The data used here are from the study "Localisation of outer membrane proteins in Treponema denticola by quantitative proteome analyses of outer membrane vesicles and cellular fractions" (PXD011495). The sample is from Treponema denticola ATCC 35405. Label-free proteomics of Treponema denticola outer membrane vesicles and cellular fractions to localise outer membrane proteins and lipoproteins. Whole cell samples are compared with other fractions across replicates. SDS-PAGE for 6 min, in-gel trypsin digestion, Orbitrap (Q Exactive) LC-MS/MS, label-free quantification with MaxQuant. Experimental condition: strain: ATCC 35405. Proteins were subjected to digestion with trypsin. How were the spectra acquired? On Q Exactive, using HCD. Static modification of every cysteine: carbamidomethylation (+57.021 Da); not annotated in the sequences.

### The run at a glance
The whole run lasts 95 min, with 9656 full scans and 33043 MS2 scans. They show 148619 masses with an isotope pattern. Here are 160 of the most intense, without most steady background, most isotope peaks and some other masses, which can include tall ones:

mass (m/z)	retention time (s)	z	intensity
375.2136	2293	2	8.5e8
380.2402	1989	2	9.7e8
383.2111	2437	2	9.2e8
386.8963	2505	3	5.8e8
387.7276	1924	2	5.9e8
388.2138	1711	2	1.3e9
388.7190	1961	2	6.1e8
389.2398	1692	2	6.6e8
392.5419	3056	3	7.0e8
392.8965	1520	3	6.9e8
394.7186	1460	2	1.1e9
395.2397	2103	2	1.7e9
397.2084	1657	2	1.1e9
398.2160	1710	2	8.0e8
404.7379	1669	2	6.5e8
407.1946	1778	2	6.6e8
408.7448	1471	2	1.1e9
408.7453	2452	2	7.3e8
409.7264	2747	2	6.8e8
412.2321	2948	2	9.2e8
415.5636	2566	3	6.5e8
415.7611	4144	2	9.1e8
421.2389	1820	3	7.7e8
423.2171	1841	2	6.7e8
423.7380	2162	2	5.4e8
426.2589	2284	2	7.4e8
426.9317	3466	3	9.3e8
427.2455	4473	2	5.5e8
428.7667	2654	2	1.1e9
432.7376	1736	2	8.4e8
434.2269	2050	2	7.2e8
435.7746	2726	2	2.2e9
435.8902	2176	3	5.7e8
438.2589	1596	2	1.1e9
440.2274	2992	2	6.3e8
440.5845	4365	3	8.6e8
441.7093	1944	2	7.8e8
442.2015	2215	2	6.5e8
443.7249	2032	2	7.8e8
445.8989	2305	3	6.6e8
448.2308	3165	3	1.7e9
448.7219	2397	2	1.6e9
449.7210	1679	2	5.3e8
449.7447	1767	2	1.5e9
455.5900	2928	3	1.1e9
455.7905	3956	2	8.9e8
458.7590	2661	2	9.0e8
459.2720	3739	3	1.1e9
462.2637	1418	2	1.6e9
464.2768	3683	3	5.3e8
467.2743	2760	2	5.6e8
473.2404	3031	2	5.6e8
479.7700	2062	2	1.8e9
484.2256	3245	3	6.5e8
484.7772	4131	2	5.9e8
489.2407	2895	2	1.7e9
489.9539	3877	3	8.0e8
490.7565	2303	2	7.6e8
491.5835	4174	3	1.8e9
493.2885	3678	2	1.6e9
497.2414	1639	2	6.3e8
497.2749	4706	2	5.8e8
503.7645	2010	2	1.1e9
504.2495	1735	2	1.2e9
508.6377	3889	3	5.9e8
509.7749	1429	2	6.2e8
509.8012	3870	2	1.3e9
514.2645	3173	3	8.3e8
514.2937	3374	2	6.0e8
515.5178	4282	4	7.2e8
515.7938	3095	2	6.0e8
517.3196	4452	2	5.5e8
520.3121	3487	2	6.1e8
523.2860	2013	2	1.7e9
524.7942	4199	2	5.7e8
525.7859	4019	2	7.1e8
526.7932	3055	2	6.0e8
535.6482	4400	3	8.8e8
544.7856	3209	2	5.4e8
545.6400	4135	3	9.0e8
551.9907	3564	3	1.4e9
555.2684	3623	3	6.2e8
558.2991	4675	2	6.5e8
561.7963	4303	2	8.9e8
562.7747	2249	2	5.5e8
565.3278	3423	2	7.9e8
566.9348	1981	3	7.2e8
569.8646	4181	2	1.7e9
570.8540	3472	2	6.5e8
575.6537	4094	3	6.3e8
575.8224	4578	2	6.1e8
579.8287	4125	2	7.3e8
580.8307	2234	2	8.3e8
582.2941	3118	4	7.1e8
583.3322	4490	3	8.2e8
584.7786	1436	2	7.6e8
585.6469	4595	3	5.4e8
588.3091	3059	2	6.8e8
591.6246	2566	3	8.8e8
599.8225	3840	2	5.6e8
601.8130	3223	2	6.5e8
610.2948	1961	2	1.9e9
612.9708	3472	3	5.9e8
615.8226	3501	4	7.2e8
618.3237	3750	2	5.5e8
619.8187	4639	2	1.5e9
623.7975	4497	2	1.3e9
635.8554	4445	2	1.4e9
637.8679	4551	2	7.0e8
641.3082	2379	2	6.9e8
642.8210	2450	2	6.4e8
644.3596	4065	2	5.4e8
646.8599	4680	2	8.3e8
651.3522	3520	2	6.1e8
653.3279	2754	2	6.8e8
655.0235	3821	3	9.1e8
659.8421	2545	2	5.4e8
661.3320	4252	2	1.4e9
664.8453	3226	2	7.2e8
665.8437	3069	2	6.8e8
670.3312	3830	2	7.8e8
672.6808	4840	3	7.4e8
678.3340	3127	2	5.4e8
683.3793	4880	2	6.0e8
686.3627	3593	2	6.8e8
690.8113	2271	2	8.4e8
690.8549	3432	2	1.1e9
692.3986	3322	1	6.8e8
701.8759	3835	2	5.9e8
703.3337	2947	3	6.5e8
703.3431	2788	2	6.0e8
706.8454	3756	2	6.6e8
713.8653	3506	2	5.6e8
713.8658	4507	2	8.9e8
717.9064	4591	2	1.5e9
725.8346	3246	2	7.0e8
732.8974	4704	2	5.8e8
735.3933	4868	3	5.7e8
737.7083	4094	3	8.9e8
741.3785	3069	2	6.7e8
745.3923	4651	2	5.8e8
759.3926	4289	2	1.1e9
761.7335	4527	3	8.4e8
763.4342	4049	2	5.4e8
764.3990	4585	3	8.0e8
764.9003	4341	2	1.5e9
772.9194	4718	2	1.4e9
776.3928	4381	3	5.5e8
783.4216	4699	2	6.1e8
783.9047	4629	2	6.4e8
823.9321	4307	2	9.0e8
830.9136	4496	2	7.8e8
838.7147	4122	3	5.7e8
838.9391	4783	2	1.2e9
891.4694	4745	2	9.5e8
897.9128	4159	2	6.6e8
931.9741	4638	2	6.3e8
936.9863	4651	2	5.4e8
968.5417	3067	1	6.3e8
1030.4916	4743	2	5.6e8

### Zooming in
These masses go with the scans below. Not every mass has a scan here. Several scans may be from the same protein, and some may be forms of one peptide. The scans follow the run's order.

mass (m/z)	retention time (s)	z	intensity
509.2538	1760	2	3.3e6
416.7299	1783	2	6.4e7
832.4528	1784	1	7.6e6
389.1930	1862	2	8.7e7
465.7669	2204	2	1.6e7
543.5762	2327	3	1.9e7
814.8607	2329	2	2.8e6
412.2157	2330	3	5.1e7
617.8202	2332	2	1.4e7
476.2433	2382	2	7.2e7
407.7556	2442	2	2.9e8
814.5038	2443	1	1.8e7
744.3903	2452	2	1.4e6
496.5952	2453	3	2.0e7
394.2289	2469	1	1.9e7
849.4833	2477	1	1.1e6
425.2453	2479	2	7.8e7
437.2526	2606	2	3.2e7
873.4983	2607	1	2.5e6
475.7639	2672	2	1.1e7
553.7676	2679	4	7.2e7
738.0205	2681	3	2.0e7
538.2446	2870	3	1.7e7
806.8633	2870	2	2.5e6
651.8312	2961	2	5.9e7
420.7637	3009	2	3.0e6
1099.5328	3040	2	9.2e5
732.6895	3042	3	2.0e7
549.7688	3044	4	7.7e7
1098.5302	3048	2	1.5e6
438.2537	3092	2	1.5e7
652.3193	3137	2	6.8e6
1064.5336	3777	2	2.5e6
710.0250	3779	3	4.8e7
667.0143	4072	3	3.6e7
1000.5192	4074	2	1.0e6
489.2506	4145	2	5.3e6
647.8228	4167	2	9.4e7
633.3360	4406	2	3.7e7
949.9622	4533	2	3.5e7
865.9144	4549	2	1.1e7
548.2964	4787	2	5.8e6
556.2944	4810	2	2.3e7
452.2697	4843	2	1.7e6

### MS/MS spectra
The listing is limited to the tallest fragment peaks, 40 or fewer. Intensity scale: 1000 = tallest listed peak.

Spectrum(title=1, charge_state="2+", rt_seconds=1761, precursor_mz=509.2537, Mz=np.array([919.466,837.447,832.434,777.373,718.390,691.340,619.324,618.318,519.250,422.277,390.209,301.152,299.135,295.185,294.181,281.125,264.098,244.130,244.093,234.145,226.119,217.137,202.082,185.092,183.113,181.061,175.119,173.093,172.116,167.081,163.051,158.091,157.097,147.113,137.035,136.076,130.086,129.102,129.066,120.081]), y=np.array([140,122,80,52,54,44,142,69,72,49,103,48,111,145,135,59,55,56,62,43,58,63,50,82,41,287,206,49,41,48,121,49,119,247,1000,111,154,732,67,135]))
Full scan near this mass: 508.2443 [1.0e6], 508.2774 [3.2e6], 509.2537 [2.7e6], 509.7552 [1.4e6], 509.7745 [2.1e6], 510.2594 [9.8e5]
Matches: unassigned

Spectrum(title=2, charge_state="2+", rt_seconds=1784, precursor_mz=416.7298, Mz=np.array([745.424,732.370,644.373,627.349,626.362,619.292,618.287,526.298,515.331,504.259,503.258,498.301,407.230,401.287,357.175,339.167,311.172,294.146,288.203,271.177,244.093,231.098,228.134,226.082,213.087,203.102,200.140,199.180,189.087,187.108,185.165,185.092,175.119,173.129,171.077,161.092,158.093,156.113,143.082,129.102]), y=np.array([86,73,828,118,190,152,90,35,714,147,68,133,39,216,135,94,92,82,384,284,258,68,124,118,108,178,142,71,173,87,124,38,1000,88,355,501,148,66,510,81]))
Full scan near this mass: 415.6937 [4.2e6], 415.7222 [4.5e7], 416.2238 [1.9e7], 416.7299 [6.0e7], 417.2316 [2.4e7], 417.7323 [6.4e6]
Matches:
#1 STENIIR - very high
Source protein: Rhodanese-like domain protein (TDE_2591, Q73K26)
Matched peaks: y(1) at 175.119, y(5) at 644.373, y(4) at 515.331, a(2) at 161.092, y(2) at 288.203, b(2)-H2O at 171.077, y(2)-NH3 at 271.177, internal EN at 244.093, y(3) at 401.287, y(5)-H2O at 626.362, internal TE-CO at 203.102, b(2) at 189.087, y(1)-NH3 at 158.093, internal NI-CO at 200.140, internal ENI at 357.175, y(4)-NH3 at 498.301, internal NI at 228.134, y(5)-NH3 at 627.349, internal EN-H2O at 226.082, internal TE-H2O at 213.087, internal ENI-H2O at 339.167, y(6) at 745.424, internal TE at 231.098

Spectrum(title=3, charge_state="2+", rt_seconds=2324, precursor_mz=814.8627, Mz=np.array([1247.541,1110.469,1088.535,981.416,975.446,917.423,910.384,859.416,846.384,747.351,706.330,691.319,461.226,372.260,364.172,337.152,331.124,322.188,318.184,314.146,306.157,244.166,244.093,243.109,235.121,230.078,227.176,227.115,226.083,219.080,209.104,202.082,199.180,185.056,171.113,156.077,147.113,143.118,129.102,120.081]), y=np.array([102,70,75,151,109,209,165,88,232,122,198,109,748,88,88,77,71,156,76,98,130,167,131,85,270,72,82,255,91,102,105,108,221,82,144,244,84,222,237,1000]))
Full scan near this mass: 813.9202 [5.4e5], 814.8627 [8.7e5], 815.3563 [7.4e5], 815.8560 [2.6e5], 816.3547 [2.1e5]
Matches:
#1 GLFSNEAGM[Oxidation]GSTPHAH - very high
Source protein: Amino acid carrier family protein (TDE_1259, Q73N96)
Matched peaks: Imm-F at 120.081, y(4) at 461.226, internal PH at 235.121, y(2) at 227.115, y(1) at 156.077, y(9)-CH4SO at 846.384, a(2) at 143.118, y(10)-CH4SO at 917.423, y(7) at 706.330, y(9) at 910.384, y(10) at 981.416, b(2) at 171.113, internal NE at 244.093, internal PHA at 306.157, internal SN at 202.082, y(2)-H2O at 209.104, b(13)-H2O at 1247.541, internal NE-H2O at 226.083, y(3) at 364.172, b(3) at 318.184, internal SNE at 331.124, y(11) at 1110.469

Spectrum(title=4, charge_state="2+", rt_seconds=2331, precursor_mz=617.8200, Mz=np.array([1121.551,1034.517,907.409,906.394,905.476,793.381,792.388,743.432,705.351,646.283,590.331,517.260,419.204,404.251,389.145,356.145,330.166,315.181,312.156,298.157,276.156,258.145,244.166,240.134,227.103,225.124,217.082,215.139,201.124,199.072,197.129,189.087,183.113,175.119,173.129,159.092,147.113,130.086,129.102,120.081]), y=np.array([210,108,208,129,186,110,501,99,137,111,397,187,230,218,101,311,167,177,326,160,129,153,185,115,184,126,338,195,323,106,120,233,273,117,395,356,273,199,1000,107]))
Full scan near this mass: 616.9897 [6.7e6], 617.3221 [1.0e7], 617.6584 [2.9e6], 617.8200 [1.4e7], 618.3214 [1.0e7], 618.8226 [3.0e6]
Matches:
#1 ISEISDWKEK - very high
Source protein: Rhodanese-like domain protein (TDE_2591, Q73K26)
Matched peaks: y(1)-H2O at 129.102, y(6) at 792.388, y(4) at 590.331, a(2) at 173.129, Imm-W at 159.092, internal SE at 217.082, b(3)-H2O at 312.156, b(2) at 201.124, b(2)-H2O at 183.113, y(1) at 147.113, internal SE-CO at 189.087, y(3) at 404.251, y(9) at 1121.551, y(1)-NH3 at 130.086, y(7) at 905.476, internal WK at 315.181, b(3) at 330.166, y(2)-H2O at 258.145, y(5) at 705.351, y(2) at 276.156, y(8) at 1034.517, internal SE-H2O at 199.072, internal SDW at 389.145

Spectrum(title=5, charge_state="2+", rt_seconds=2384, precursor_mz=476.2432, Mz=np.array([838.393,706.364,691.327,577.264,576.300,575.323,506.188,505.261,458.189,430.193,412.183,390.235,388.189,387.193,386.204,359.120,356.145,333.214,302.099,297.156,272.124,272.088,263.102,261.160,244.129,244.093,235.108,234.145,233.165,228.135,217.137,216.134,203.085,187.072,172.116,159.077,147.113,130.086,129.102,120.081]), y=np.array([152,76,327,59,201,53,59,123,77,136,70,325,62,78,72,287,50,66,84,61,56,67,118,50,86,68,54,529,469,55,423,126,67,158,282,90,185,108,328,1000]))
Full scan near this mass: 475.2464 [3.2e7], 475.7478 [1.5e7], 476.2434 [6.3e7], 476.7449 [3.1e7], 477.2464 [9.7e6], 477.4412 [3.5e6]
Matches:
#1 IFDADGVSK - very high
Source protein: Rhodanese-like domain protein (TDE_2591, Q73K26)
Matched peaks: Imm-F at 120.081, y(2) at 234.145, a(2) at 233.165, y(1)-H2O at 129.102, y(7) at 691.327, y(4) at 390.235, internal DADG at 359.120, y(6) at 576.300, y(1) at 147.113, internal DA at 187.072, y(8) at 838.393, y(2)-H2O at 216.134, y(5) at 505.261, internal FD at 263.102, y(1)-NH3 at 130.086, internal DA-CO at 159.077, y(5)-H2O++ at 244.129, internal DAD at 302.099, internal ADG at 244.093, y(3) at 333.214, internal DGV at 272.124, internal FD-CO at 235.108, b(2) at 261.160

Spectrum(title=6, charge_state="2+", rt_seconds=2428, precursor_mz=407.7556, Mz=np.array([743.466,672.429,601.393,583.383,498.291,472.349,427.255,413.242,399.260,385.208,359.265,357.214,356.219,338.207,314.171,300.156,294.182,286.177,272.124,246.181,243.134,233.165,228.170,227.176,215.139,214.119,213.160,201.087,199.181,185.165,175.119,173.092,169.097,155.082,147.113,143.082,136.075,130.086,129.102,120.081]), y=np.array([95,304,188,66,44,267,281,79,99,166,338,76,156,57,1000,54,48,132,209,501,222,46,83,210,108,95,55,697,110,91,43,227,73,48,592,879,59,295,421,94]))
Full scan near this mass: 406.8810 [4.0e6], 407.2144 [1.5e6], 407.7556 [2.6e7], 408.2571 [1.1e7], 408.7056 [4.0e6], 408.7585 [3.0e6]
Matches:
#1 AAAEILVK - very high
Source protein: Rhodanese-like domain protein (TDE_2591, Q73K26)
Matched peaks: internal AEI at 314.171, b(2) at 143.082, internal AE at 201.087, y(1) at 147.113, y(2) at 246.181, y(1)-H2O at 129.102, y(3) at 359.265, y(6) at 672.429, y(1)-NH3 at 130.086, internal AEIL at 427.255, y(4) at 472.349, internal AE-CO at 173.092, internal EI at 243.134, internal IL at 227.176, internal AAE at 272.124, y(5) at 601.393, internal AAEI at 385.208, internal EIL at 356.219, internal IL-CO at 199.181, internal EI-CO at 215.139, y(7) at 743.466, b(3) at 214.119, internal LV-CO at 185.165, y(2)-H2O at 228.170, y(5)-H2O at 583.383, internal EIL-H2O at 338.207, internal LV at 213.160

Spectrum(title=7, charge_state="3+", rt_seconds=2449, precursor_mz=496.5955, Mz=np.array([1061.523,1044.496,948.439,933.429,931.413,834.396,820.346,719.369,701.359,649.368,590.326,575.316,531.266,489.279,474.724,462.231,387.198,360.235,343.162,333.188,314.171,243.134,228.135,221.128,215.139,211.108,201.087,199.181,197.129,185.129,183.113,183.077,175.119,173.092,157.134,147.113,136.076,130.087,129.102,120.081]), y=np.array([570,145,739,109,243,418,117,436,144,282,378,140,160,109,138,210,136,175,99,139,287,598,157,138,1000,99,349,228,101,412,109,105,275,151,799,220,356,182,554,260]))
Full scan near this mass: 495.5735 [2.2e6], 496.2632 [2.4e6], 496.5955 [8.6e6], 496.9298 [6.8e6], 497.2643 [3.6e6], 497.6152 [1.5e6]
Matches:
#1 LEAILNDETERGK - very high
Source protein: Rhodanese-like domain protein (TDE_2591, Q73K26)
Matched peaks: a(2) at 215.139, internal AI-CO at 157.134, y(8) at 948.439, b(2) at 243.134, y(9) at 1061.523, y(1)-H2O at 129.102, y(6) at 719.369, y(7) at 834.396, internal AI at 185.129, y(5) at 590.326, internal EA at 201.087, b(3) at 314.171, y(8)-NH3 at 931.413, y(1) at 147.113, y(1)-NH3 at 130.087, y(3) at 360.235, y(9)++ at 531.266, internal LN at 228.135, internal EA-CO at 173.092, y(9)-NH3 at 1044.496, y(6)-H2O at 701.359, y(8)++ at 474.724, internal TER at 387.198, y(4) at 489.279, internal EA-H2O at 183.077, internal LND at 343.162

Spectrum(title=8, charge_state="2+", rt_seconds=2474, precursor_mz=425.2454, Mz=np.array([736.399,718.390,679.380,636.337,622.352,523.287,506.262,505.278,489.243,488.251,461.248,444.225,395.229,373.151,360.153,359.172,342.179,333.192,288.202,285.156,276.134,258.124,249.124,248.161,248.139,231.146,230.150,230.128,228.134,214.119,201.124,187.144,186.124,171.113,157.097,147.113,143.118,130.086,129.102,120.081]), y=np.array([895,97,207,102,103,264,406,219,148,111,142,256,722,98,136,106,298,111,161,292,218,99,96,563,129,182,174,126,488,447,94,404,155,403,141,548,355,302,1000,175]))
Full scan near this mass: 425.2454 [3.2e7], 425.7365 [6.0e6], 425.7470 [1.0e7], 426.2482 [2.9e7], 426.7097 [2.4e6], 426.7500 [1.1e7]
Matches:
#1 LGGVQFTK - very high
Source protein: Amino acid carrier family protein (TDE_1259, Q73N96)
Matched peaks: y(1)-H2O at 129.102, y(7) at 736.399, y(3) at 395.229, y(2) at 248.161, y(1) at 147.113, b(3) at 228.134, internal GGV at 214.119, y(4)-NH3 at 506.262, b(2) at 171.113, a(2) at 143.118, y(1)-NH3 at 130.086, internal GGVQ at 342.179, internal GVQ at 285.156, y(4) at 523.287, y(4)-H2O at 505.278, internal QF at 276.134, y(6) at 679.380, Imm-F at 120.081, y(2)-H2O at 230.150, internal GV at 157.097, internal QF-CO at 248.139, y(5) at 622.352, y(7)-H2O at 718.390, internal FT at 249.124

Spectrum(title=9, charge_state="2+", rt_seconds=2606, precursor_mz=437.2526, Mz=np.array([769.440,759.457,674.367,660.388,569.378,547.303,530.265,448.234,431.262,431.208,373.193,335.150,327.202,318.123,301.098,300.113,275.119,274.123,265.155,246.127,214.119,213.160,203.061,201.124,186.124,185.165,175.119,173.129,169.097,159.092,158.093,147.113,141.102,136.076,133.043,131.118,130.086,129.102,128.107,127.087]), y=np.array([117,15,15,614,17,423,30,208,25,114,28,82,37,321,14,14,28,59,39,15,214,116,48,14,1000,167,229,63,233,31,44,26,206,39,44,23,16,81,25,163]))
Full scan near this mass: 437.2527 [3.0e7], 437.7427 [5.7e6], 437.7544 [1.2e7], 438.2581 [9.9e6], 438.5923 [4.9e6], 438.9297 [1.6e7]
Matches:
#1 NVIVICR - very high
Source protein: Rhodanese-like domain protein (TDE_2591, Q73K26)
Matched peaks: a(2) at 186.124, y(5) at 660.388, y(4) at 547.303, y(2)-NH3 at 318.123, y(1) at 175.119, b(2) at 214.119, y(3) at 448.234, internal VI-CO at 185.165, internal VI at 213.160, y(3)-NH3 at 431.208, y(2) at 335.150, internal IC at 274.123, Imm-C(cam) at 133.043, y(1)-NH3 at 158.093, b(3) at 327.202, internal VIC at 373.193, y(6) at 759.457, internal IC-CO at 246.127

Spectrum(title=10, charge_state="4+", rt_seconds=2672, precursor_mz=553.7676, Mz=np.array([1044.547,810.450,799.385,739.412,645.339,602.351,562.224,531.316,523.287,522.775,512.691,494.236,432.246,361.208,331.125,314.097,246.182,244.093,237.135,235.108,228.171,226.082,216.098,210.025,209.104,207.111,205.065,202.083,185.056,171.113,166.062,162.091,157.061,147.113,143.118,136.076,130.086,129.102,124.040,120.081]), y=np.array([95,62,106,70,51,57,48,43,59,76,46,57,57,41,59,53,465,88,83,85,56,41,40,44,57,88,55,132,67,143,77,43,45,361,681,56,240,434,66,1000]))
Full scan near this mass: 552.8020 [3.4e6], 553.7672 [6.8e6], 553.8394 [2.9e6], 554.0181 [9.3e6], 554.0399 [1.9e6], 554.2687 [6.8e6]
Relative to scan 3, the neutral mass is about 583.33 Da heavier. Recurring here: scan 3's b(2). Moved by the same mass: scan 3's y(1) to 739.412 (y(7) here), y(2) to 810.450 (y(8) here).
Matches:
#1 GLFSNEAGM[Oxidation]GSTPHAHAVADVK - very high
Source protein: Amino acid carrier family protein (TDE_1259, Q73N96)
Matched peaks: Imm-F at 120.081, a(2) at 143.118, y(2) at 246.182, y(1)-H2O at 129.102, y(1) at 147.113, y(1)-NH3 at 130.086, b(2) at 171.113, internal SN at 202.083, internal NE at 244.093, internal FS-CO at 207.111, internal FS at 235.108, y(7) at 739.412, y(8) at 810.450, internal SNE at 331.125, y(6) at 602.351, internal HA at 209.104, y(4) at 432.246, y(2)-H2O at 228.171, internal GM[Oxidation] at 205.065, y(13)++ at 645.339, y(5) at 531.316, y(3) at 361.208, internal NE-H2O at 226.082, internal NE-CO at 216.098

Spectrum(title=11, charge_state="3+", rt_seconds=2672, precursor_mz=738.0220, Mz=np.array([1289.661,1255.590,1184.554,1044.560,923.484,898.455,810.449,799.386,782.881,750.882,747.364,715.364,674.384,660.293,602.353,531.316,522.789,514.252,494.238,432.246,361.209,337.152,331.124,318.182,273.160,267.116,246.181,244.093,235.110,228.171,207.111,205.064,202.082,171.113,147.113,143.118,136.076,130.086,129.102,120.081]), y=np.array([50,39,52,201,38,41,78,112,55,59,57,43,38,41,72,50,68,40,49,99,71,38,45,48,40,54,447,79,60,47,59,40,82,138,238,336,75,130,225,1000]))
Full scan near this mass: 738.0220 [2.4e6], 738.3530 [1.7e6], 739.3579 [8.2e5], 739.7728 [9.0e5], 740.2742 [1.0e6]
Same neutral mass as scan 10, in a different charge state and at about the same time. Recurring here: that scan's b(2), y(1), y(2), y(3), y(4), y(5), y(6) and y(8).
Matches:
#1 GLFSNEAGM[Oxidation]GSTPHAHAVADVK - very high
Source protein: Amino acid carrier family protein (TDE_1259, Q73N96)
Matched peaks: Imm-F at 120.081, y(2) at 246.181, a(2) at 143.118, y(1) at 147.113, y(1)-H2O at 129.102, y(10) at 1044.560, b(2) at 171.113, y(1)-NH3 at 130.086, y(4) at 432.246, internal SN at 202.082, internal NE at 244.093, y(8) at 810.449, y(6) at 602.353, y(3) at 361.209, y(10)++ at 522.789, internal FS at 235.110, y(16)-CH4SO++ at 750.882, internal FS-CO at 207.111, y(15)++ at 747.364, y(16)++ at 782.881, y(13) at 1289.661, y(5) at 531.316, b(3) at 318.182, y(2)-H2O at 228.171, internal SNE at 331.124, y(15)-CH4SO++ at 715.364, internal PHAHA at 514.252, internal GM[Oxidation] at 205.064

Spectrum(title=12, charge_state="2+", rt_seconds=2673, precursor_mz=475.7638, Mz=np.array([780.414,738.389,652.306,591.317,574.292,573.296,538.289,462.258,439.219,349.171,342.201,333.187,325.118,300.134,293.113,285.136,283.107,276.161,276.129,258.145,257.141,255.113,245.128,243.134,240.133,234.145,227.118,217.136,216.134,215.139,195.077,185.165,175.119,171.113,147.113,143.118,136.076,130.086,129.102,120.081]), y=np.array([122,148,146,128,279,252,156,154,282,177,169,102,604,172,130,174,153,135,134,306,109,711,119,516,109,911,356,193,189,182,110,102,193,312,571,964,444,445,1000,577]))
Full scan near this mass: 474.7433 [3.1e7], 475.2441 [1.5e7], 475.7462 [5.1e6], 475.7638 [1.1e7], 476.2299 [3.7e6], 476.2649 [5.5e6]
Matches:
#1 AVLEVYEK - high
Source protein: Putative septation protein SpoVG (spoVG, Q73N17)
Matched peaks: y(1)-H2O at 129.102, a(2) at 143.118, y(1) at 147.113, y(1)-NH3 at 130.086, Imm-Y at 136.076, b(2) at 171.113, y(2)-H2O at 258.145, y(3) at 439.219, internal VLE at 342.201, y(4) at 538.289, y(6) at 780.414

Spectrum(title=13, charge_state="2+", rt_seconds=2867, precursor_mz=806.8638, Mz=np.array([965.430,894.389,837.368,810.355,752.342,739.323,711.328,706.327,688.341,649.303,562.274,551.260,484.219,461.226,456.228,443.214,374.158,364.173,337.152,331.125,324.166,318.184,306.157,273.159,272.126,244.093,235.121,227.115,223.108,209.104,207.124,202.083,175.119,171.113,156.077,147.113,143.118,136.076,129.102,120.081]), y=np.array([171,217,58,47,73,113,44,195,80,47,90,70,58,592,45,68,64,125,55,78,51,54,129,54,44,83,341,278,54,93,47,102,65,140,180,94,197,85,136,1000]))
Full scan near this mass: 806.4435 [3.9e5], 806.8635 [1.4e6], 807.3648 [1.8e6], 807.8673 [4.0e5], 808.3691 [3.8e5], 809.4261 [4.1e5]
Against scan 3, the neutral mass is about 16.00 Da lighter. The peaks in common include that scan's b(2), b(3), y(1), y(2), y(3), y(4) and y(7). Shifted by that mass: that scan's y(9) to 894.389, y(10) to 965.430.
Matches:
#1 GLFSNEAGMGSTPHAH - very high
Source protein: Amino acid carrier family protein (TDE_1259, Q73N96)
Matched peaks: Imm-F at 120.081, y(4) at 461.226, internal PH at 235.121, y(2) at 227.115, y(9) at 894.389, a(2) at 143.118, y(7) at 706.327, y(1) at 156.077, y(10) at 965.430, b(2) at 171.113, internal PHA at 306.157, y(3) at 364.173, internal SN at 202.083, y(2)-H2O at 209.104, y(5) at 562.274, internal NE at 244.093, internal SNE at 331.125, y(4)-H2O at 443.214, y(8) at 837.368, b(3) at 318.184, internal PH-CO at 207.124, y(6) at 649.303

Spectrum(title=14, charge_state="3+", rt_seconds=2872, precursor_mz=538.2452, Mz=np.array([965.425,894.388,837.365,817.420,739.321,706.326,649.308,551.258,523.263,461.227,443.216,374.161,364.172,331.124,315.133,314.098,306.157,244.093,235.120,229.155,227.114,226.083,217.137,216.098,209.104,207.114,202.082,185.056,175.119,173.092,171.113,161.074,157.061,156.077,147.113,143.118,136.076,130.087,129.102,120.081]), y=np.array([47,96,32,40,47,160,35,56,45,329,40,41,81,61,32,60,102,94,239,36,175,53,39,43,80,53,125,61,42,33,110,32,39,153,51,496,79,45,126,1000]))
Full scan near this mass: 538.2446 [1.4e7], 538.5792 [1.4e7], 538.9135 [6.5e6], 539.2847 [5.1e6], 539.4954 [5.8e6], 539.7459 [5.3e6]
The same neutral mass as scan 13, at another charge and at about the same time. Shared peaks include that scan's y(2), y(3), y(4), y(6), y(7), y(8), y(9) and y(10).
Matches:
#1 GLFSNEAGMGSTPHAH - very high
Source protein: Amino acid carrier family protein (TDE_1259, Q73N96)
Matched peaks: Imm-F at 120.081, a(2) at 143.118, y(4) at 461.227, internal PH at 235.120, y(2) at 227.114, y(7) at 706.326, y(1) at 156.077, internal SN at 202.082, b(2) at 171.113, internal PHA at 306.157, y(9) at 894.388, internal NE at 244.093, y(3) at 364.172, y(2)-H2O at 209.104, internal SNE at 331.124, internal NE-H2O at 226.083, y(10) at 965.425, internal NE-CO at 216.098, y(4)-H2O at 443.216, y(6) at 649.308, y(8) at 837.365, internal NEA at 315.133

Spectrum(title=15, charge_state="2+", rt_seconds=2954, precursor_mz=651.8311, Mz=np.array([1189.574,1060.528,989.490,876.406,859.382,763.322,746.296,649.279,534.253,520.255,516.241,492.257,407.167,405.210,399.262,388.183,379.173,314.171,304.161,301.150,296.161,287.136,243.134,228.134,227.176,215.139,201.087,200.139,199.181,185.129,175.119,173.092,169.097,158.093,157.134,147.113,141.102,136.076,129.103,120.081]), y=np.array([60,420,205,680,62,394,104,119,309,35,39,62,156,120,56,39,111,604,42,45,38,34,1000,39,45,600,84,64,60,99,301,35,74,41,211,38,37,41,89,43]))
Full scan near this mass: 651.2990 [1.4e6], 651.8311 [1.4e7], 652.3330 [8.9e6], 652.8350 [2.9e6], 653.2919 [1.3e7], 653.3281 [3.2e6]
Compared with scan 7, the neutral mass is about 185.12 Da lighter. Shared peaks include that scan's b(2) and b(3). Moved by the same mass: that scan's y(3) to 175.119 (y(1) here), y(4) to 304.161 (y(2) here), y(5) to 405.210 (y(3) here), y(6) to 534.253 (y(4) here), y(7) to 649.279 (y(5) here).
Matches:
#1 LEAILNDETER - very high
Source protein: Rhodanese-like domain protein (TDE_2591, Q73K26)
Matched peaks: b(2) at 243.134, y(7) at 876.406, b(3) at 314.171, a(2) at 215.139, y(9) at 1060.528, y(6) at 763.322, y(4) at 534.253, y(1) at 175.119, internal AI-CO at 157.134, y(8) at 989.490, y(3) at 405.210, y(5) at 649.279, y(6)-NH3 at 746.296, internal AI at 185.129, internal EA at 201.087, internal LN-CO at 200.139, y(7)-NH3 at 859.382, internal IL-CO at 199.181, y(10) at 1189.574, internal IL at 227.176, y(2) at 304.161, y(1)-NH3 at 158.093, internal LN at 228.134, y(3)-NH3 at 388.183, y(4)-H2O at 516.241, b(3)-H2O at 296.161, internal EA-CO at 173.092, y(2)-NH3 at 287.136

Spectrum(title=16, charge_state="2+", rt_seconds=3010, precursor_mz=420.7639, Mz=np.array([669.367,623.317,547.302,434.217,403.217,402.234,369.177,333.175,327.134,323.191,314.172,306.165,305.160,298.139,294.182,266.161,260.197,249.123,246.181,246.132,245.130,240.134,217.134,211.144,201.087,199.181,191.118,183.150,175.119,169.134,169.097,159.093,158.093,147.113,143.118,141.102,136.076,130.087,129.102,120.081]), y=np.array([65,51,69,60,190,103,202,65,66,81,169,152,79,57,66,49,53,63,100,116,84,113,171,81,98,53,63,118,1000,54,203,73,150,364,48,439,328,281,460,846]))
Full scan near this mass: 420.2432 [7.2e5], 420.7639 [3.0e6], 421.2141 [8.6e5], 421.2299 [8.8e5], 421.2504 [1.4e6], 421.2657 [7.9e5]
Compared with scan 6, the neutral mass is about 26.02 Da heavier. Recurring here: scan 6's y(1) and y(2). Moved by the same mass: scan 6's b(2) to 169.097, b(3) to 240.134.
Matches:
#1 [Delta:H(2)C(2)]-AAAEILVK - high
Source protein: Rhodanese-like domain protein (TDE_2591, Q73K26)
Matched peaks: y(1)-H2O at 129.102, a(2) at 141.102, y(1) at 147.113, y(1)-NH3 at 130.087, b(2) at 169.097, b(4) at 369.177, internal AEI at 314.172, b(3) at 240.134, y(2) at 246.181

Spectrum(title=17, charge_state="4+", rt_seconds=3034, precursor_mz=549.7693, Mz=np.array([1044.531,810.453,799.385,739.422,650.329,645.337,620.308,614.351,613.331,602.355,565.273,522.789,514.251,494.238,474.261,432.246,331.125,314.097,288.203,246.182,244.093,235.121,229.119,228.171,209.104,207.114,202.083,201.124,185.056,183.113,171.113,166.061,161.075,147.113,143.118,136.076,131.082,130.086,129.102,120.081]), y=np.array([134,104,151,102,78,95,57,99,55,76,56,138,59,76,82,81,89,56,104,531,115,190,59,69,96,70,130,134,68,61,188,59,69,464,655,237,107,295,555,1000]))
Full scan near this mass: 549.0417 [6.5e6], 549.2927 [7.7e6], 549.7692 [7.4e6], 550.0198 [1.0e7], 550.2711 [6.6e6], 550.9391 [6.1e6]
Against scan 10, the neutral mass is about 15.99 Da lighter. The peaks in common include scan 10's b(2), y(1), y(2), y(4), y(6), y(7), y(8) and y(13)++.
Matches:
#1 GLFSNEAGMGSTPHAHAVADVK - high
Source protein: Amino acid carrier family protein (TDE_1259, Q73N96)
Matched peaks: Imm-F at 120.081, a(2) at 143.118, y(1)-H2O at 129.102, y(2) at 246.182, y(1) at 147.113, y(1)-NH3 at 130.086, internal PH at 235.121, b(2) at 171.113, y(10)++ at 522.789, internal SN at 202.083, internal NE at 244.093, y(8) at 810.453, y(7) at 739.422, internal HA at 209.104, y(13)++ at 645.337, internal SNE at 331.125, y(9)++ at 474.261, y(4) at 432.246, y(6) at 602.355, y(2)-H2O at 228.171

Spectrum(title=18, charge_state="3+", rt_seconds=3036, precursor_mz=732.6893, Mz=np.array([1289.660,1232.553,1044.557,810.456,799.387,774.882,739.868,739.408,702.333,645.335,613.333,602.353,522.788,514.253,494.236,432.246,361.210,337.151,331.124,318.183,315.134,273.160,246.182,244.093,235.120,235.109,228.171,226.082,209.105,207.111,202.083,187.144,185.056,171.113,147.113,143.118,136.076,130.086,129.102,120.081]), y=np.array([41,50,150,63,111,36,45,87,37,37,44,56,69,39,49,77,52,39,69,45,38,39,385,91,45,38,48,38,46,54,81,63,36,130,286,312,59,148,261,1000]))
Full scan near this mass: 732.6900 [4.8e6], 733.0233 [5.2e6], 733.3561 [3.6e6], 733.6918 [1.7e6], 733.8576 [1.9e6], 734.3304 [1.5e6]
Same neutral mass as scan 17, at another charge and at about the same time. The peaks in common include scan 17's y(1), y(2), y(4), y(6), y(7), y(8), y(10)++ and y(13)++.
Matches:
#1 GLFSNEAGMGSTPHAHAVADVK - very high
Source protein: Amino acid carrier family protein (TDE_1259, Q73N96)
Matched peaks: Imm-F at 120.081, y(2) at 246.182, a(2) at 143.118, y(1) at 147.113, y(1)-H2O at 129.102, y(10) at 1044.557, y(1)-NH3 at 130.086, b(2) at 171.113, internal NE at 244.093, y(7) at 739.408, internal SN at 202.083, y(4) at 432.246, y(10)++ at 522.788, internal SNE at 331.124, y(8) at 810.456, y(6) at 602.353, internal FS-CO at 207.111, y(3) at 361.210, y(2)-H2O at 228.171, internal HA at 209.105, internal PH at 235.120, b(3) at 318.183, y(13) at 1289.660, internal PHAHA at 514.253, internal NE-H2O at 226.082, internal FS at 235.109, y(13)++ at 645.335, y(14)-NH3++ at 702.333, y(16)++ at 774.882

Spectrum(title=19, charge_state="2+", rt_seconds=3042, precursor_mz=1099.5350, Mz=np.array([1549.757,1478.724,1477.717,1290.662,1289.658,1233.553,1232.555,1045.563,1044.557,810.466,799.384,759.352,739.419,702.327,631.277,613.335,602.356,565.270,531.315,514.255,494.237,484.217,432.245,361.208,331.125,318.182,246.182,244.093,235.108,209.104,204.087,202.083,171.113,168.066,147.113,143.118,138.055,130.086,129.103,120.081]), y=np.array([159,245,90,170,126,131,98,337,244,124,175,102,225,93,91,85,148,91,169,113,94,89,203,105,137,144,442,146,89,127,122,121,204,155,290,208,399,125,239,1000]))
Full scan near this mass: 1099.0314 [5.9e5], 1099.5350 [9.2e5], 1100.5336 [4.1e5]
Matches:
#1 GLFSNEAGMGSTPHAHAVADVK isolated at M+2 - very high
Source protein: Amino acid carrier family protein (TDE_1259, Q73N96)
Matched peaks: Imm-F at 120.081, y(2) at 246.182, y(10) isotope at 1045.563, y(1) at 147.113, y(15) isotope at 1478.724, y(10) at 1044.557, y(1)-H2O at 129.103, y(7) at 739.419, a(2) at 143.118, b(2) at 171.113, y(4) at 432.245, y(13) isotope at 1290.662, y(5) at 531.315, y(6) at 602.356, internal NE at 244.093, b(3) at 318.182, internal SNE at 331.125, internal HA at 209.104, y(13) at 1289.658, y(1)-NH3 at 130.086, internal SN at 202.083, internal PHAHA at 514.255, y(3) at 361.208, b(6)-NH3 at 631.277, y(15) at 1477.717, internal FS at 235.108

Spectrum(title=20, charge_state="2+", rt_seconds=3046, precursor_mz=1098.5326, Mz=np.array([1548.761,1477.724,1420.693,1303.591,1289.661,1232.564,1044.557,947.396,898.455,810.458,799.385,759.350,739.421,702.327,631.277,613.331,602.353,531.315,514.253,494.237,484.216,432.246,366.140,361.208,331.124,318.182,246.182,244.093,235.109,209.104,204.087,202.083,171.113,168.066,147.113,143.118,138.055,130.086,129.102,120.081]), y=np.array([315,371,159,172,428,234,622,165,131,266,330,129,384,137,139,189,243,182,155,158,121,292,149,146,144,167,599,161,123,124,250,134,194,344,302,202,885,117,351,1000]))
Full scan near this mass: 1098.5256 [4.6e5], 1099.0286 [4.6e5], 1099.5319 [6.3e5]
Same neutral mass as scan 17, at another charge and at about the same time. Recurring here: that scan's b(2), y(1), y(2), y(4) and y(6).
Matches:
#1 GLFSNEAGMGSTPHAHAVADVK - very high
Source protein: Amino acid carrier family protein (TDE_1259, Q73N96)
Matched peaks: Imm-F at 120.081, y(10) at 1044.557, y(2) at 246.182, y(13) at 1289.661, y(15) at 1477.724, y(1)-H2O at 129.102, y(16) at 1548.761, y(1) at 147.113, y(4) at 432.246, y(6) at 602.353, a(2) at 143.118, b(2) at 171.113, y(5) at 531.315, b(3) at 318.182, b(10)-NH3 at 947.396, internal NE at 244.093, y(14) at 1420.693, internal PHAHA at 514.253, y(3) at 361.208, internal SNE at 331.124, b(6)-NH3 at 631.277, internal SN at 202.083, internal HA at 209.104, internal FS at 235.109, y(1)-NH3 at 130.086

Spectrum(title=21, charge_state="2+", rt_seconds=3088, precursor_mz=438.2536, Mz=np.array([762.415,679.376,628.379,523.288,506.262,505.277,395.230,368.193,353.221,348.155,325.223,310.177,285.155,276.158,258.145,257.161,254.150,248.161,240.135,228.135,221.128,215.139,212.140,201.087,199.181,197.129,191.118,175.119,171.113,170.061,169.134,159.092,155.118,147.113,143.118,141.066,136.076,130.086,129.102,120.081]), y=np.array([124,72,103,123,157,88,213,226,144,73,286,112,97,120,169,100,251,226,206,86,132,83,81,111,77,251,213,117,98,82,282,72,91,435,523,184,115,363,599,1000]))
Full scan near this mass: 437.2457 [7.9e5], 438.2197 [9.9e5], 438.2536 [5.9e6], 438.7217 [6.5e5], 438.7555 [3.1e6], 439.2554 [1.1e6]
Relative to scan 8, this peptide measures about 26.02 Da heavier. The peaks in common include that scan's y(1), y(2), y(3), y(4) and y(6). Shifted by that mass: that scan's b(2) to 197.129, b(3) to 254.150.
Matches:
#1 [Delta:H(2)C(2)]-LGGVQFTK - moderate
Source protein: Amino acid carrier family protein (TDE_1259, Q73N96), if the peptide is right
Matched peaks: Imm-F at 120.081, y(1)-H2O at 129.102, y(1) at 147.113, y(1)-NH3 at 130.086, a(4) at 325.223, a(2) at 169.134, b(2) at 197.129, b(3) at 254.150, y(2) at 248.161, y(3) at 395.230, y(4)-NH3 at 506.262, b(4) at 353.221, y(4) at 523.288, internal GVQ at 285.155, y(4)-H2O at 505.277, internal VQ at 228.135, y(6) at 679.376

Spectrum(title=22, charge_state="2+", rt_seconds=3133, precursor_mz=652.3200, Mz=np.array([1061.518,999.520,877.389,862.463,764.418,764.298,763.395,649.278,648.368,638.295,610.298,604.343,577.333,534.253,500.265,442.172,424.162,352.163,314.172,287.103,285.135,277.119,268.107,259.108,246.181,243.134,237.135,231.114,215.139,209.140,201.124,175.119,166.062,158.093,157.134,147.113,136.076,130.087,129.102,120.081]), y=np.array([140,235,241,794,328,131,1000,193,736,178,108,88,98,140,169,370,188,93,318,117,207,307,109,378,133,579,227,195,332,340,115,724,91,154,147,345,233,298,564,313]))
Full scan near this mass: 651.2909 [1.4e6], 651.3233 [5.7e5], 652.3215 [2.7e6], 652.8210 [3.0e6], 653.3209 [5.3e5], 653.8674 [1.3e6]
Against scan 15, this peptide measures about 0.98 Da heavier. Recurring here: that scan's b(2), b(3), y(1), y(4) and y(5). Moved by the same mass: scan 15's y(7) to 877.389, y(9) to 1061.518.
Matches:
#1 LEAILN[Deamidated]DETER - high
Source protein: Rhodanese-like domain protein (TDE_2591, Q73K26)
Matched peaks: y(1) at 175.119, b(2) at 243.134, a(2) at 215.139, b(3) at 314.172, y(7) at 877.389, y(5) at 649.278, y(1)-NH3 at 158.093, y(4) at 534.253, y(9) at 1061.518

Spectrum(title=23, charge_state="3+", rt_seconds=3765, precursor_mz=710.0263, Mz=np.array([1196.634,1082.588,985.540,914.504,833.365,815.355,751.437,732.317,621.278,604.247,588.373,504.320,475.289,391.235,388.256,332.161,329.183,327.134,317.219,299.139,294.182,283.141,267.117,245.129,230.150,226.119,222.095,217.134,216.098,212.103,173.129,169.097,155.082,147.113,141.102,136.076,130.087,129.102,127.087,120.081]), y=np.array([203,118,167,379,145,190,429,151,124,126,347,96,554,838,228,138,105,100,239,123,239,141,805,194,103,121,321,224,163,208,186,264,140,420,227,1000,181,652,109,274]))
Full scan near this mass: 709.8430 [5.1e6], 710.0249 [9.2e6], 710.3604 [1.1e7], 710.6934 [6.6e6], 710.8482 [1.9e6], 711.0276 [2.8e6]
Matches:
#1 TKDDSGQTVGGPAYYISAGLK - very high
Source protein: Amino acid carrier family protein (TDE_1259, Q73N96)
Matched peaks: Imm-Y at 136.076, y(1)-H2O at 129.102, y(5) at 475.289, y(7) at 751.437, y(1) at 147.113, y(8) at 914.504, y(6) at 588.373, b(4)-NH3++ at 222.095, internal PA at 169.097, y(3) at 317.219, y(4) at 388.256, internal PA-CO at 141.102, internal GGP at 212.103, y(12) at 1196.634, b(8)-H2O at 815.355, y(1)-NH3 at 130.087, y(9) at 985.540, internal SAG at 216.098, b(7) at 732.317, b(8) at 833.365, internal GGPA at 283.141, internal GP at 155.082, internal PAY at 332.161, internal YY-CO at 299.139, internal GPA at 226.119, y(10) at 1082.588, internal GP-CO at 127.087, internal QTV at 329.183, b(2) at 230.150, internal YY at 327.134

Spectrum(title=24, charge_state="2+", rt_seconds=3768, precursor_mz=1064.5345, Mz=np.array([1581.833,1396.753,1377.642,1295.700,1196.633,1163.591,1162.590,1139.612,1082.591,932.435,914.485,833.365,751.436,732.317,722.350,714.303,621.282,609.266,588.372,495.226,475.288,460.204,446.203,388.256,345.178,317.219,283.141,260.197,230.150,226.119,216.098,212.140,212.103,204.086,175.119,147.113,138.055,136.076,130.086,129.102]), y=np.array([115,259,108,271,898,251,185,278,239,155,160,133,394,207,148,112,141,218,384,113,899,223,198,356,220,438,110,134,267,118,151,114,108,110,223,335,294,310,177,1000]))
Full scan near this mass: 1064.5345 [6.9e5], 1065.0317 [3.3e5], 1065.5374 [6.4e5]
The same neutral mass as scan 23, at another charge and at about the same time. Shared peaks include that scan's y(1), y(3), y(4), y(5), y(6), y(7), y(10) and y(12).
Matches:
#1 TKDDSGQTVGGPAYYISAGLK - very high
Source protein: Amino acid carrier family protein (TDE_1259, Q73N96)
Matched peaks: y(1)-H2O at 129.102, y(5) at 475.288, y(12) at 1196.633, y(3) at 317.219, y(7) at 751.436, y(6) at 588.372, y(4) at 388.256, y(1) at 147.113, Imm-Y at 136.076, y(11) at 1139.612, y(13) at 1295.700, b(2) at 230.150, y(14) at 1396.753, y(10) at 1082.591, b(4) at 460.204, b(3) at 345.178, b(7) at 732.317, y(1)-NH3 at 130.086, b(9) at 932.435, internal SAG at 216.098, y(2) at 260.197, b(8) at 833.365, internal GPA at 226.119, y(16) at 1581.833, b(2)-H2O at 212.140, b(10)++ at 495.226, b(7)-H2O at 714.303, internal GGPA at 283.141, b(14) at 1377.642, internal GGP at 212.103

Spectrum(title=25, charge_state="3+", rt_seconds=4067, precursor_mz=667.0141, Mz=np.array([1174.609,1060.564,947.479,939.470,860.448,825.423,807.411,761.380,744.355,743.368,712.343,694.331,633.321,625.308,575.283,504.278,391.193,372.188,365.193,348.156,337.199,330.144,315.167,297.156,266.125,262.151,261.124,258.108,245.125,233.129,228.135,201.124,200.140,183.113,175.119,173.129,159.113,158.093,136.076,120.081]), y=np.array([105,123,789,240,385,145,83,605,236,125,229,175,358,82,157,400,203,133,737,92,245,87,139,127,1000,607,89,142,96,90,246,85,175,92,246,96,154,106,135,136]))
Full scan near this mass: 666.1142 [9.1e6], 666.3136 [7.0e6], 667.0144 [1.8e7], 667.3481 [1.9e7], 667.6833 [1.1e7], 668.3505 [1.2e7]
Matches:
#1 AGHVPYSINISVQEIESR - very high
Source protein: Rhodanese-like domain protein (TDE_2591, Q73K26)
Matched peaks: b(3) at 266.125, y(8) at 947.479, b(4) at 365.193, y(2) at 262.151, y(6) at 761.380, y(4) at 504.278, y(7) at 860.448, y(5) at 633.321, internal IN at 228.135, y(1) at 175.119, a(4) at 337.199, b(9) at 939.470, y(6)-NH3 at 744.355, b(7) at 712.343, y(3) at 391.193, internal IN-CO at 200.140, b(7)-H2O at 694.331, internal PYSIN at 575.283, b(8) at 825.423, internal QE at 258.108, internal SIN at 315.167, Imm-Y at 136.076, y(6)-H2O++ at 372.188, internal SIN-H2O at 297.156, y(6)-H2O at 743.368, y(9) at 1060.564, y(1)-NH3 at 158.093, y(10) at 1174.609, internal SI-CO at 173.129, y(2)-NH3 at 245.125, internal PYS at 348.156, internal SI-H2O at 183.113, internal PY-CO at 233.129, internal PY at 261.124, internal PYS-H2O at 330.144, internal SI at 201.124, b(8)-H2O at 807.411, b(6) at 625.308

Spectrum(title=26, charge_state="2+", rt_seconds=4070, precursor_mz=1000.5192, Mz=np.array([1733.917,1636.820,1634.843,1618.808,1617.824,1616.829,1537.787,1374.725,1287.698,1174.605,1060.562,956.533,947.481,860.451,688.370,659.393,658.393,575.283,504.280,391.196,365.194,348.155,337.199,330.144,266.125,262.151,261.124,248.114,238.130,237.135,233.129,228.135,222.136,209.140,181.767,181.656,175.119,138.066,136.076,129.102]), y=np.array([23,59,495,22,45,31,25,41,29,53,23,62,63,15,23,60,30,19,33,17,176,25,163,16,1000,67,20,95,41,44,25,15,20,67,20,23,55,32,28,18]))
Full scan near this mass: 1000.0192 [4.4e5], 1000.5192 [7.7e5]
Matches:
#1 AGHVPYSINISVQEIESR isolated at M+1 - very high
Source protein: Rhodanese-like domain protein (TDE_2591, Q73K26)
Matched peaks: b(3) at 266.125, y(14) at 1634.843, b(4) at 365.194, a(4) at 337.199, b(3)-H2O at 248.114, internal HV-CO at 209.140, y(2) at 262.151, y(8) at 947.481, y(1) at 175.119, y(10) at 1174.605, y(14)-NH3 at 1617.824, internal HV at 237.135, y(12) at 1374.725, a(3) at 238.130, y(4) at 504.280, y(14)-H2O at 1616.829, y(11) at 1287.698, Imm-Y at 136.076, internal PY-CO at 233.129, internal PYS at 348.155, y(13) at 1537.787, y(15) at 1733.917, y(9) at 1060.562, internal PYSINI at 688.370, internal PY at 261.124, internal PYSIN at 575.283, y(3) at 391.196, internal PYS-H2O at 330.144, y(7) at 860.451, internal IN at 228.135

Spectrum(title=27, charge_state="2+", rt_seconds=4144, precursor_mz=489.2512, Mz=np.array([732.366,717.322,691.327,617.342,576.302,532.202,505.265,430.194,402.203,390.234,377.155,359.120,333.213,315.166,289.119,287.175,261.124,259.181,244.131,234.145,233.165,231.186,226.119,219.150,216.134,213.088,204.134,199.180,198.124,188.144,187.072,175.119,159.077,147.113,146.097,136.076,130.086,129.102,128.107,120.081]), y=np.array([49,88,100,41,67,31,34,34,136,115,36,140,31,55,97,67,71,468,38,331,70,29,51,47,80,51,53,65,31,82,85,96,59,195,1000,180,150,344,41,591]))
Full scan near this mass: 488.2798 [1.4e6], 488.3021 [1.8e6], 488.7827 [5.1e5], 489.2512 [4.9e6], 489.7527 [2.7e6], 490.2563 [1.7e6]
Compared with scan 5, the neutral mass is about 26.02 Da heavier. Shared peaks include scan 5's y(1), y(2), y(3), y(4), y(5), y(6) and y(7). Shifted by that mass: that scan's b(2) to 287.175.
Matches:
#1 [Delta:H(2)C(2)]-IFDADGVSK - high
Source protein: Rhodanese-like domain protein (TDE_2591, Q73K26)
Matched peaks: Imm-F at 120.081, a(2) at 259.181, y(1)-H2O at 129.102, y(2) at 234.145, y(1) at 147.113, y(1)-NH3 at 130.086, internal DADG at 359.120, b(3) at 402.203, y(4) at 390.234, y(7) at 691.327, internal DA at 187.072, y(2)-H2O at 216.134, b(2) at 287.175, y(6) at 576.302, internal DA-CO at 159.077, y(5)-H2O++ at 244.131, y(5) at 505.265, y(3) at 333.213

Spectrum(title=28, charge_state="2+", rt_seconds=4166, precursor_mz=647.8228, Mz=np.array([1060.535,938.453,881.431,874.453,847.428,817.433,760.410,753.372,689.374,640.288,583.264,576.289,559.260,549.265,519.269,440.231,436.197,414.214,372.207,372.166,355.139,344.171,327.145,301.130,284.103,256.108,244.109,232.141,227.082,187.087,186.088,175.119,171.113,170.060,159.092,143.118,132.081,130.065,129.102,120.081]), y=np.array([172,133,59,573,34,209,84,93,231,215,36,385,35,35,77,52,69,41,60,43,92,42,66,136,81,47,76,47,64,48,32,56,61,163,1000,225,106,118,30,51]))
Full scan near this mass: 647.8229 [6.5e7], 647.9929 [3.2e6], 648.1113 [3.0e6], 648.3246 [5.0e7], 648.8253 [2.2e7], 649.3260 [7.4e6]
Matches:
#1 AVWGGALGFGM[Oxidation]GR - very high
Source protein: Amino acid carrier family protein (TDE_1259, Q73N96)
Matched peaks: Imm-W at 159.092, y(10)-CH4SO at 874.453, y(6)-CH4SO at 576.289, y(7)-CH4SO at 689.374, a(2) at 143.118, y(6) at 640.288, y(9)-CH4SO at 817.433, y(11)-CH4SO at 1060.535, internal WGG at 301.130, y(10) at 938.453, y(7) at 753.372, y(8)-CH4SO at 760.410, y(5)-CH4SO at 519.269, internal WG at 244.109, y(4) at 436.197, b(2) at 171.113, y(9) at 881.431, y(1) at 175.119, Imm-F at 120.081, y(2) at 232.141, internal WGGA at 372.166, b(4) at 414.214, y(5) at 583.264, internal GGA at 186.088

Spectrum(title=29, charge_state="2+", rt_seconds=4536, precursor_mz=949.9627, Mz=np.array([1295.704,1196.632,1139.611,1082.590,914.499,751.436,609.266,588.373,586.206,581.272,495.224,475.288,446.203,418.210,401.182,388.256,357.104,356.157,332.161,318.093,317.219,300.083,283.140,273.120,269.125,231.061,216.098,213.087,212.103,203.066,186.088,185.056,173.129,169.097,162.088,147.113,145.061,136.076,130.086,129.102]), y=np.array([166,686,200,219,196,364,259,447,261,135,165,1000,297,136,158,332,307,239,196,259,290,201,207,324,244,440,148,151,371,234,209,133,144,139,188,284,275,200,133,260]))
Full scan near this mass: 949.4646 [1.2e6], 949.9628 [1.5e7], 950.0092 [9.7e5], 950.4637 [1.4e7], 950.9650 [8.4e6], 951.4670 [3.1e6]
Against scan 24, this peptide measures about 229.14 Da lighter. Recurring here: that scan's y(4), y(5), y(6), y(7), y(10), y(11), y(12) and y(13). Shifted by that mass: that scan's b(4) to 231.061 (b(2) here).
Matches:
#1 DDSGQTVGGPAYYISAGLK - very high
Source protein: Amino acid carrier family protein (TDE_1259, Q73N96)
Matched peaks: y(5) at 475.288, y(12) at 1196.632, y(6) at 588.373, b(2) at 231.061, internal GGP at 212.103, y(7) at 751.436, y(4) at 388.256, internal SGQ at 273.120, b(4)-H2O at 357.104, y(3) at 317.219, y(1) at 147.113, internal SG at 145.061, b(6)-H2O at 586.206, y(1)-H2O at 129.102, b(3) at 318.093, a(2) at 203.066, y(10) at 1082.590, internal GQ at 186.088, internal GGPA at 283.140, b(3)-H2O at 300.083, y(11) at 1139.611, Imm-Y at 136.076, y(8) at 914.499, internal PAY at 332.161, y(13) at 1295.704, internal PAYY at 495.224, internal SAG at 216.098, internal PA at 169.097, y(1)-NH3 at 130.086

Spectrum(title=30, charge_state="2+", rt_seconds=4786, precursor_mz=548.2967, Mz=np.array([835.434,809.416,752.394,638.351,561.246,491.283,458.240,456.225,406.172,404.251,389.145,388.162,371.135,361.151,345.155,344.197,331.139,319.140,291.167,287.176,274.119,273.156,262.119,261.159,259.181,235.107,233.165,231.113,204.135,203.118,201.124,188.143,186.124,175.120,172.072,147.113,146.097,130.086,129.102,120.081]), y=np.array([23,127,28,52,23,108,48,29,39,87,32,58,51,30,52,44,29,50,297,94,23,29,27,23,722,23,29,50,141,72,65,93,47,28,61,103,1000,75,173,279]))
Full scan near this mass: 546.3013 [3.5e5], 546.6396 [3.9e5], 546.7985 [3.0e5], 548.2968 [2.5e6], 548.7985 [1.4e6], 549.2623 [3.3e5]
Matches:
#1 [Delta:H(2)C(2)]-LFGNFSLSGK - high
Source protein: Amino acid carrier family protein (TDE_1259, Q73N96)
Matched peaks: a(2) at 259.181, y(3) at 291.167, Imm-F at 120.081, y(1)-H2O at 129.102, y(2) at 204.135, y(8) at 809.416, y(5) at 491.283, y(1) at 147.113, b(2) at 287.176, y(4) at 404.251, y(1)-NH3 at 130.086, internal SL at 201.124, internal GN at 172.072, y(6) at 638.351, internal FGN at 319.140, b(4) at 458.240, y(2)-H2O at 186.124, b(3) at 344.197, internal GNFS at 406.172, y(3)-H2O at 273.156, y(7) at 752.394, internal NF at 262.119, internal FS at 235.107

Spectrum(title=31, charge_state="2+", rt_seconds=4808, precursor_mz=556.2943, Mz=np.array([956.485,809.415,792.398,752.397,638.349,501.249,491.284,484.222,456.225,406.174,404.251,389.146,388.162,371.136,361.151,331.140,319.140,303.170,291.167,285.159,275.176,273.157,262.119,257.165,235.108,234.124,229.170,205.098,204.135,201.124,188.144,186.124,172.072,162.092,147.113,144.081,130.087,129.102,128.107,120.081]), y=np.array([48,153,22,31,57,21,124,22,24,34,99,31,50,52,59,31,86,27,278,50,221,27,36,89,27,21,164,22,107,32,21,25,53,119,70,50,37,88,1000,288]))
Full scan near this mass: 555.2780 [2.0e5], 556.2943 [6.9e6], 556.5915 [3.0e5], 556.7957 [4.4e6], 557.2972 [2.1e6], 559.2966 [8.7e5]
Compared with scan 30, the neutral mass is about 16.00 Da heavier. Shared peaks include that scan's y(1), y(2), y(3), y(4), y(5), y(6), y(7) and y(8). Shifted by that mass: that scan's b(2) to 303.170.
Matches:
#1 [Acetyl]-LFGNFSLSGK - high
Source protein: Amino acid carrier family protein (TDE_1259, Q73N96)
Matched peaks: a(1) at 128.107, Imm-F at 120.081, y(3) at 291.167, a(2) at 275.176, y(8) at 809.415, y(5) at 491.284, y(2) at 204.135, y(4) at 404.251, y(1)-H2O at 129.102, internal FGN at 319.140, y(1) at 147.113, y(6) at 638.349, internal GN at 172.072, b(2)-H2O at 285.159, y(9) at 956.485, y(1)-NH3 at 130.087, internal NF at 262.119, internal GNFS at 406.174, internal SL at 201.124, y(7) at 752.397, y(3)-H2O at 273.157, internal FS at 235.108, b(2) at 303.170, y(2)-H2O at 186.124, b(4)-H2O at 456.225, internal FG at 205.098, internal NF-CO at 234.124

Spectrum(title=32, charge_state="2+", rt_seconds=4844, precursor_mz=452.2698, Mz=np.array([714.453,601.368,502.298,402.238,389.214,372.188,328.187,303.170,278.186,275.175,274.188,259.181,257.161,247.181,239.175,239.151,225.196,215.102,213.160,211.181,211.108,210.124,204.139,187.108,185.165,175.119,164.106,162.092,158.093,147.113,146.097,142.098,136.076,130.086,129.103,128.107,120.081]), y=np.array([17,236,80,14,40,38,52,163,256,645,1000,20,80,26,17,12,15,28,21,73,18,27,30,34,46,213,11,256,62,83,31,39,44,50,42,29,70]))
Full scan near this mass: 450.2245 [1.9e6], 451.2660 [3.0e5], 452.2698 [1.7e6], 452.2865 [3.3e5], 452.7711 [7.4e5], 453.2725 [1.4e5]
Matches:
#1 [Delta:H(2)C(2)]-YLVIDVR - high
Source protein: Rhodanese-like domain protein (TDE_2591, Q73K26)
Matched peaks: y(2) at 274.188, a(2) at 275.175, a(1) at 162.092, y(5) at 601.368, y(1) at 175.119, b(2) at 303.170, y(2)-NH3 at 257.161, y(4) at 502.298, y(1)-NH3 at 158.093, internal VID at 328.187, internal LV-CO at 185.165, Imm-Y at 136.076, y(3) at 389.214, y(3)-NH3 at 372.188, internal DV-CO at 187.108, internal DV at 215.102, internal LV at 213.160, y(6) at 714.453, b(3) at 402.238

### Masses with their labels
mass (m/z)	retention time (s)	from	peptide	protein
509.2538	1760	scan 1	unknown	-
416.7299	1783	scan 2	STENIIR	Rhodanese-like domain protein (Q73K26)
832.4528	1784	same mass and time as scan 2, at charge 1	STENIIR	Rhodanese-like domain protein (Q73K26)
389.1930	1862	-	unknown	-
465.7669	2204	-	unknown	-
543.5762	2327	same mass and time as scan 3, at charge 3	GLFSNEAGM[Oxidation]GSTPHAH	Amino acid carrier family protein (Q73N96)
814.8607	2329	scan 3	GLFSNEAGM[Oxidation]GSTPHAH	Amino acid carrier family protein (Q73N96)
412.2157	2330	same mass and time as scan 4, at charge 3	ISEISDWKEK	Rhodanese-like domain protein (Q73K26)
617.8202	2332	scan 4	ISEISDWKEK	Rhodanese-like domain protein (Q73K26)
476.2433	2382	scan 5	IFDADGVSK	Rhodanese-like domain protein (Q73K26)
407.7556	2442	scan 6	AAAEILVK	Rhodanese-like domain protein (Q73K26)
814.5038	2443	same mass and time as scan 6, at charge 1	AAAEILVK	Rhodanese-like domain protein (Q73K26)
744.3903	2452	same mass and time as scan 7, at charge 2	LEAILNDETERGK	Rhodanese-like domain protein (Q73K26)
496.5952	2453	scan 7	LEAILNDETERGK	Rhodanese-like domain protein (Q73K26)
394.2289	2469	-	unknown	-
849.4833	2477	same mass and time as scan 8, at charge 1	LGGVQFTK	Amino acid carrier family protein (Q73N96)
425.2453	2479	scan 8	LGGVQFTK	Amino acid carrier family protein (Q73N96)
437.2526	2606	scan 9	NVIVICR	Rhodanese-like domain protein (Q73K26)
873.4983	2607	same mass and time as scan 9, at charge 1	NVIVICR	Rhodanese-like domain protein (Q73K26)
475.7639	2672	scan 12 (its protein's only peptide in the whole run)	AVLEVYEK	spoVG (rests on one peptide)
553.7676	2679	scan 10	GLFSNEAGM[Oxidation]GSTPHAHAVADVK	Amino acid carrier family protein (Q73N96)
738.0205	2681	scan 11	GLFSNEAGM[Oxidation]GSTPHAHAVADVK	Amino acid carrier family protein (Q73N96)
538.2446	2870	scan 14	GLFSNEAGMGSTPHAH	Amino acid carrier family protein (Q73N96)
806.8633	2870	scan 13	GLFSNEAGMGSTPHAH	Amino acid carrier family protein (Q73N96)
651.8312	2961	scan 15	LEAILNDETER	Rhodanese-like domain protein (Q73K26)
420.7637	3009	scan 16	[Delta:H(2)C(2)]-AAAEILVK	Rhodanese-like domain protein (Q73K26)
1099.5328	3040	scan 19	GLFSNEAGMGSTPHAHAVADVK isolated at M+2	Amino acid carrier family protein (Q73N96)
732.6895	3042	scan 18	GLFSNEAGMGSTPHAHAVADVK	Amino acid carrier family protein (Q73N96)
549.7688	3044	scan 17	GLFSNEAGMGSTPHAHAVADVK	Amino acid carrier family protein (Q73N96)
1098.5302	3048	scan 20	GLFSNEAGMGSTPHAHAVADVK	Amino acid carrier family protein (Q73N96)
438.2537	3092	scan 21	[Delta:H(2)C(2)]-LGGVQFTK (uncertain)	Amino acid carrier family protein (Q73N96), if the peptide is right
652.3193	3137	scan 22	LEAILN[Deamidated]DETER	Rhodanese-like domain protein (Q73K26)
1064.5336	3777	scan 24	TKDDSGQTVGGPAYYISAGLK	Amino acid carrier family protein (Q73N96)
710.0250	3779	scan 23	TKDDSGQTVGGPAYYISAGLK	Amino acid carrier family protein (Q73N96)
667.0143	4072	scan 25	AGHVPYSINISVQEIESR	Rhodanese-like domain protein (Q73K26)
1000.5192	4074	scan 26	AGHVPYSINISVQEIESR isolated at M+1	Rhodanese-like domain protein (Q73K26)
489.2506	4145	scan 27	[Delta:H(2)C(2)]-IFDADGVSK	Rhodanese-like domain protein (Q73K26)
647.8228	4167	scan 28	AVWGGALGFGM[Oxidation]GR	Amino acid carrier family protein (Q73N96)
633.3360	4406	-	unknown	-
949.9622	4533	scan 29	DDSGQTVGGPAYYISAGLK	Amino acid carrier family protein (Q73N96)
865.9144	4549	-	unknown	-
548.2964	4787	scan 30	[Delta:H(2)C(2)]-LFGNFSLSGK	Amino acid carrier family protein (Q73N96)
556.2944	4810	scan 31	[Acetyl]-LFGNFSLSGK	Amino acid carrier family protein (Q73N96)
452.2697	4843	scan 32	[Delta:H(2)C(2)]-YLVIDVR	Rhodanese-like domain protein (Q73K26)

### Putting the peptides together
- Scans 2, 4, 5, 6, 7, 9, 15, 16, 22, 25, 26, 27 and 32: 9 peptides of Rhodanese-like domain protein (TDE_2591, Q73K26). These scans cover residues 12-18, 24-43, 50-84, 91-98 and 104-112 of its 119 residues.
- Scans 3, 8, 10, 11, 13, 14, 17, 18, 19, 20, 23, 24, 28, 29, 30 and 31: 7 peptides of Amino acid carrier family protein (TDE_1259, Q73N96). These scans cover residues 40-47, 55-64, 131-151, 266-278 and 287-308 of its 474 residues. Scan 21 may belong here too.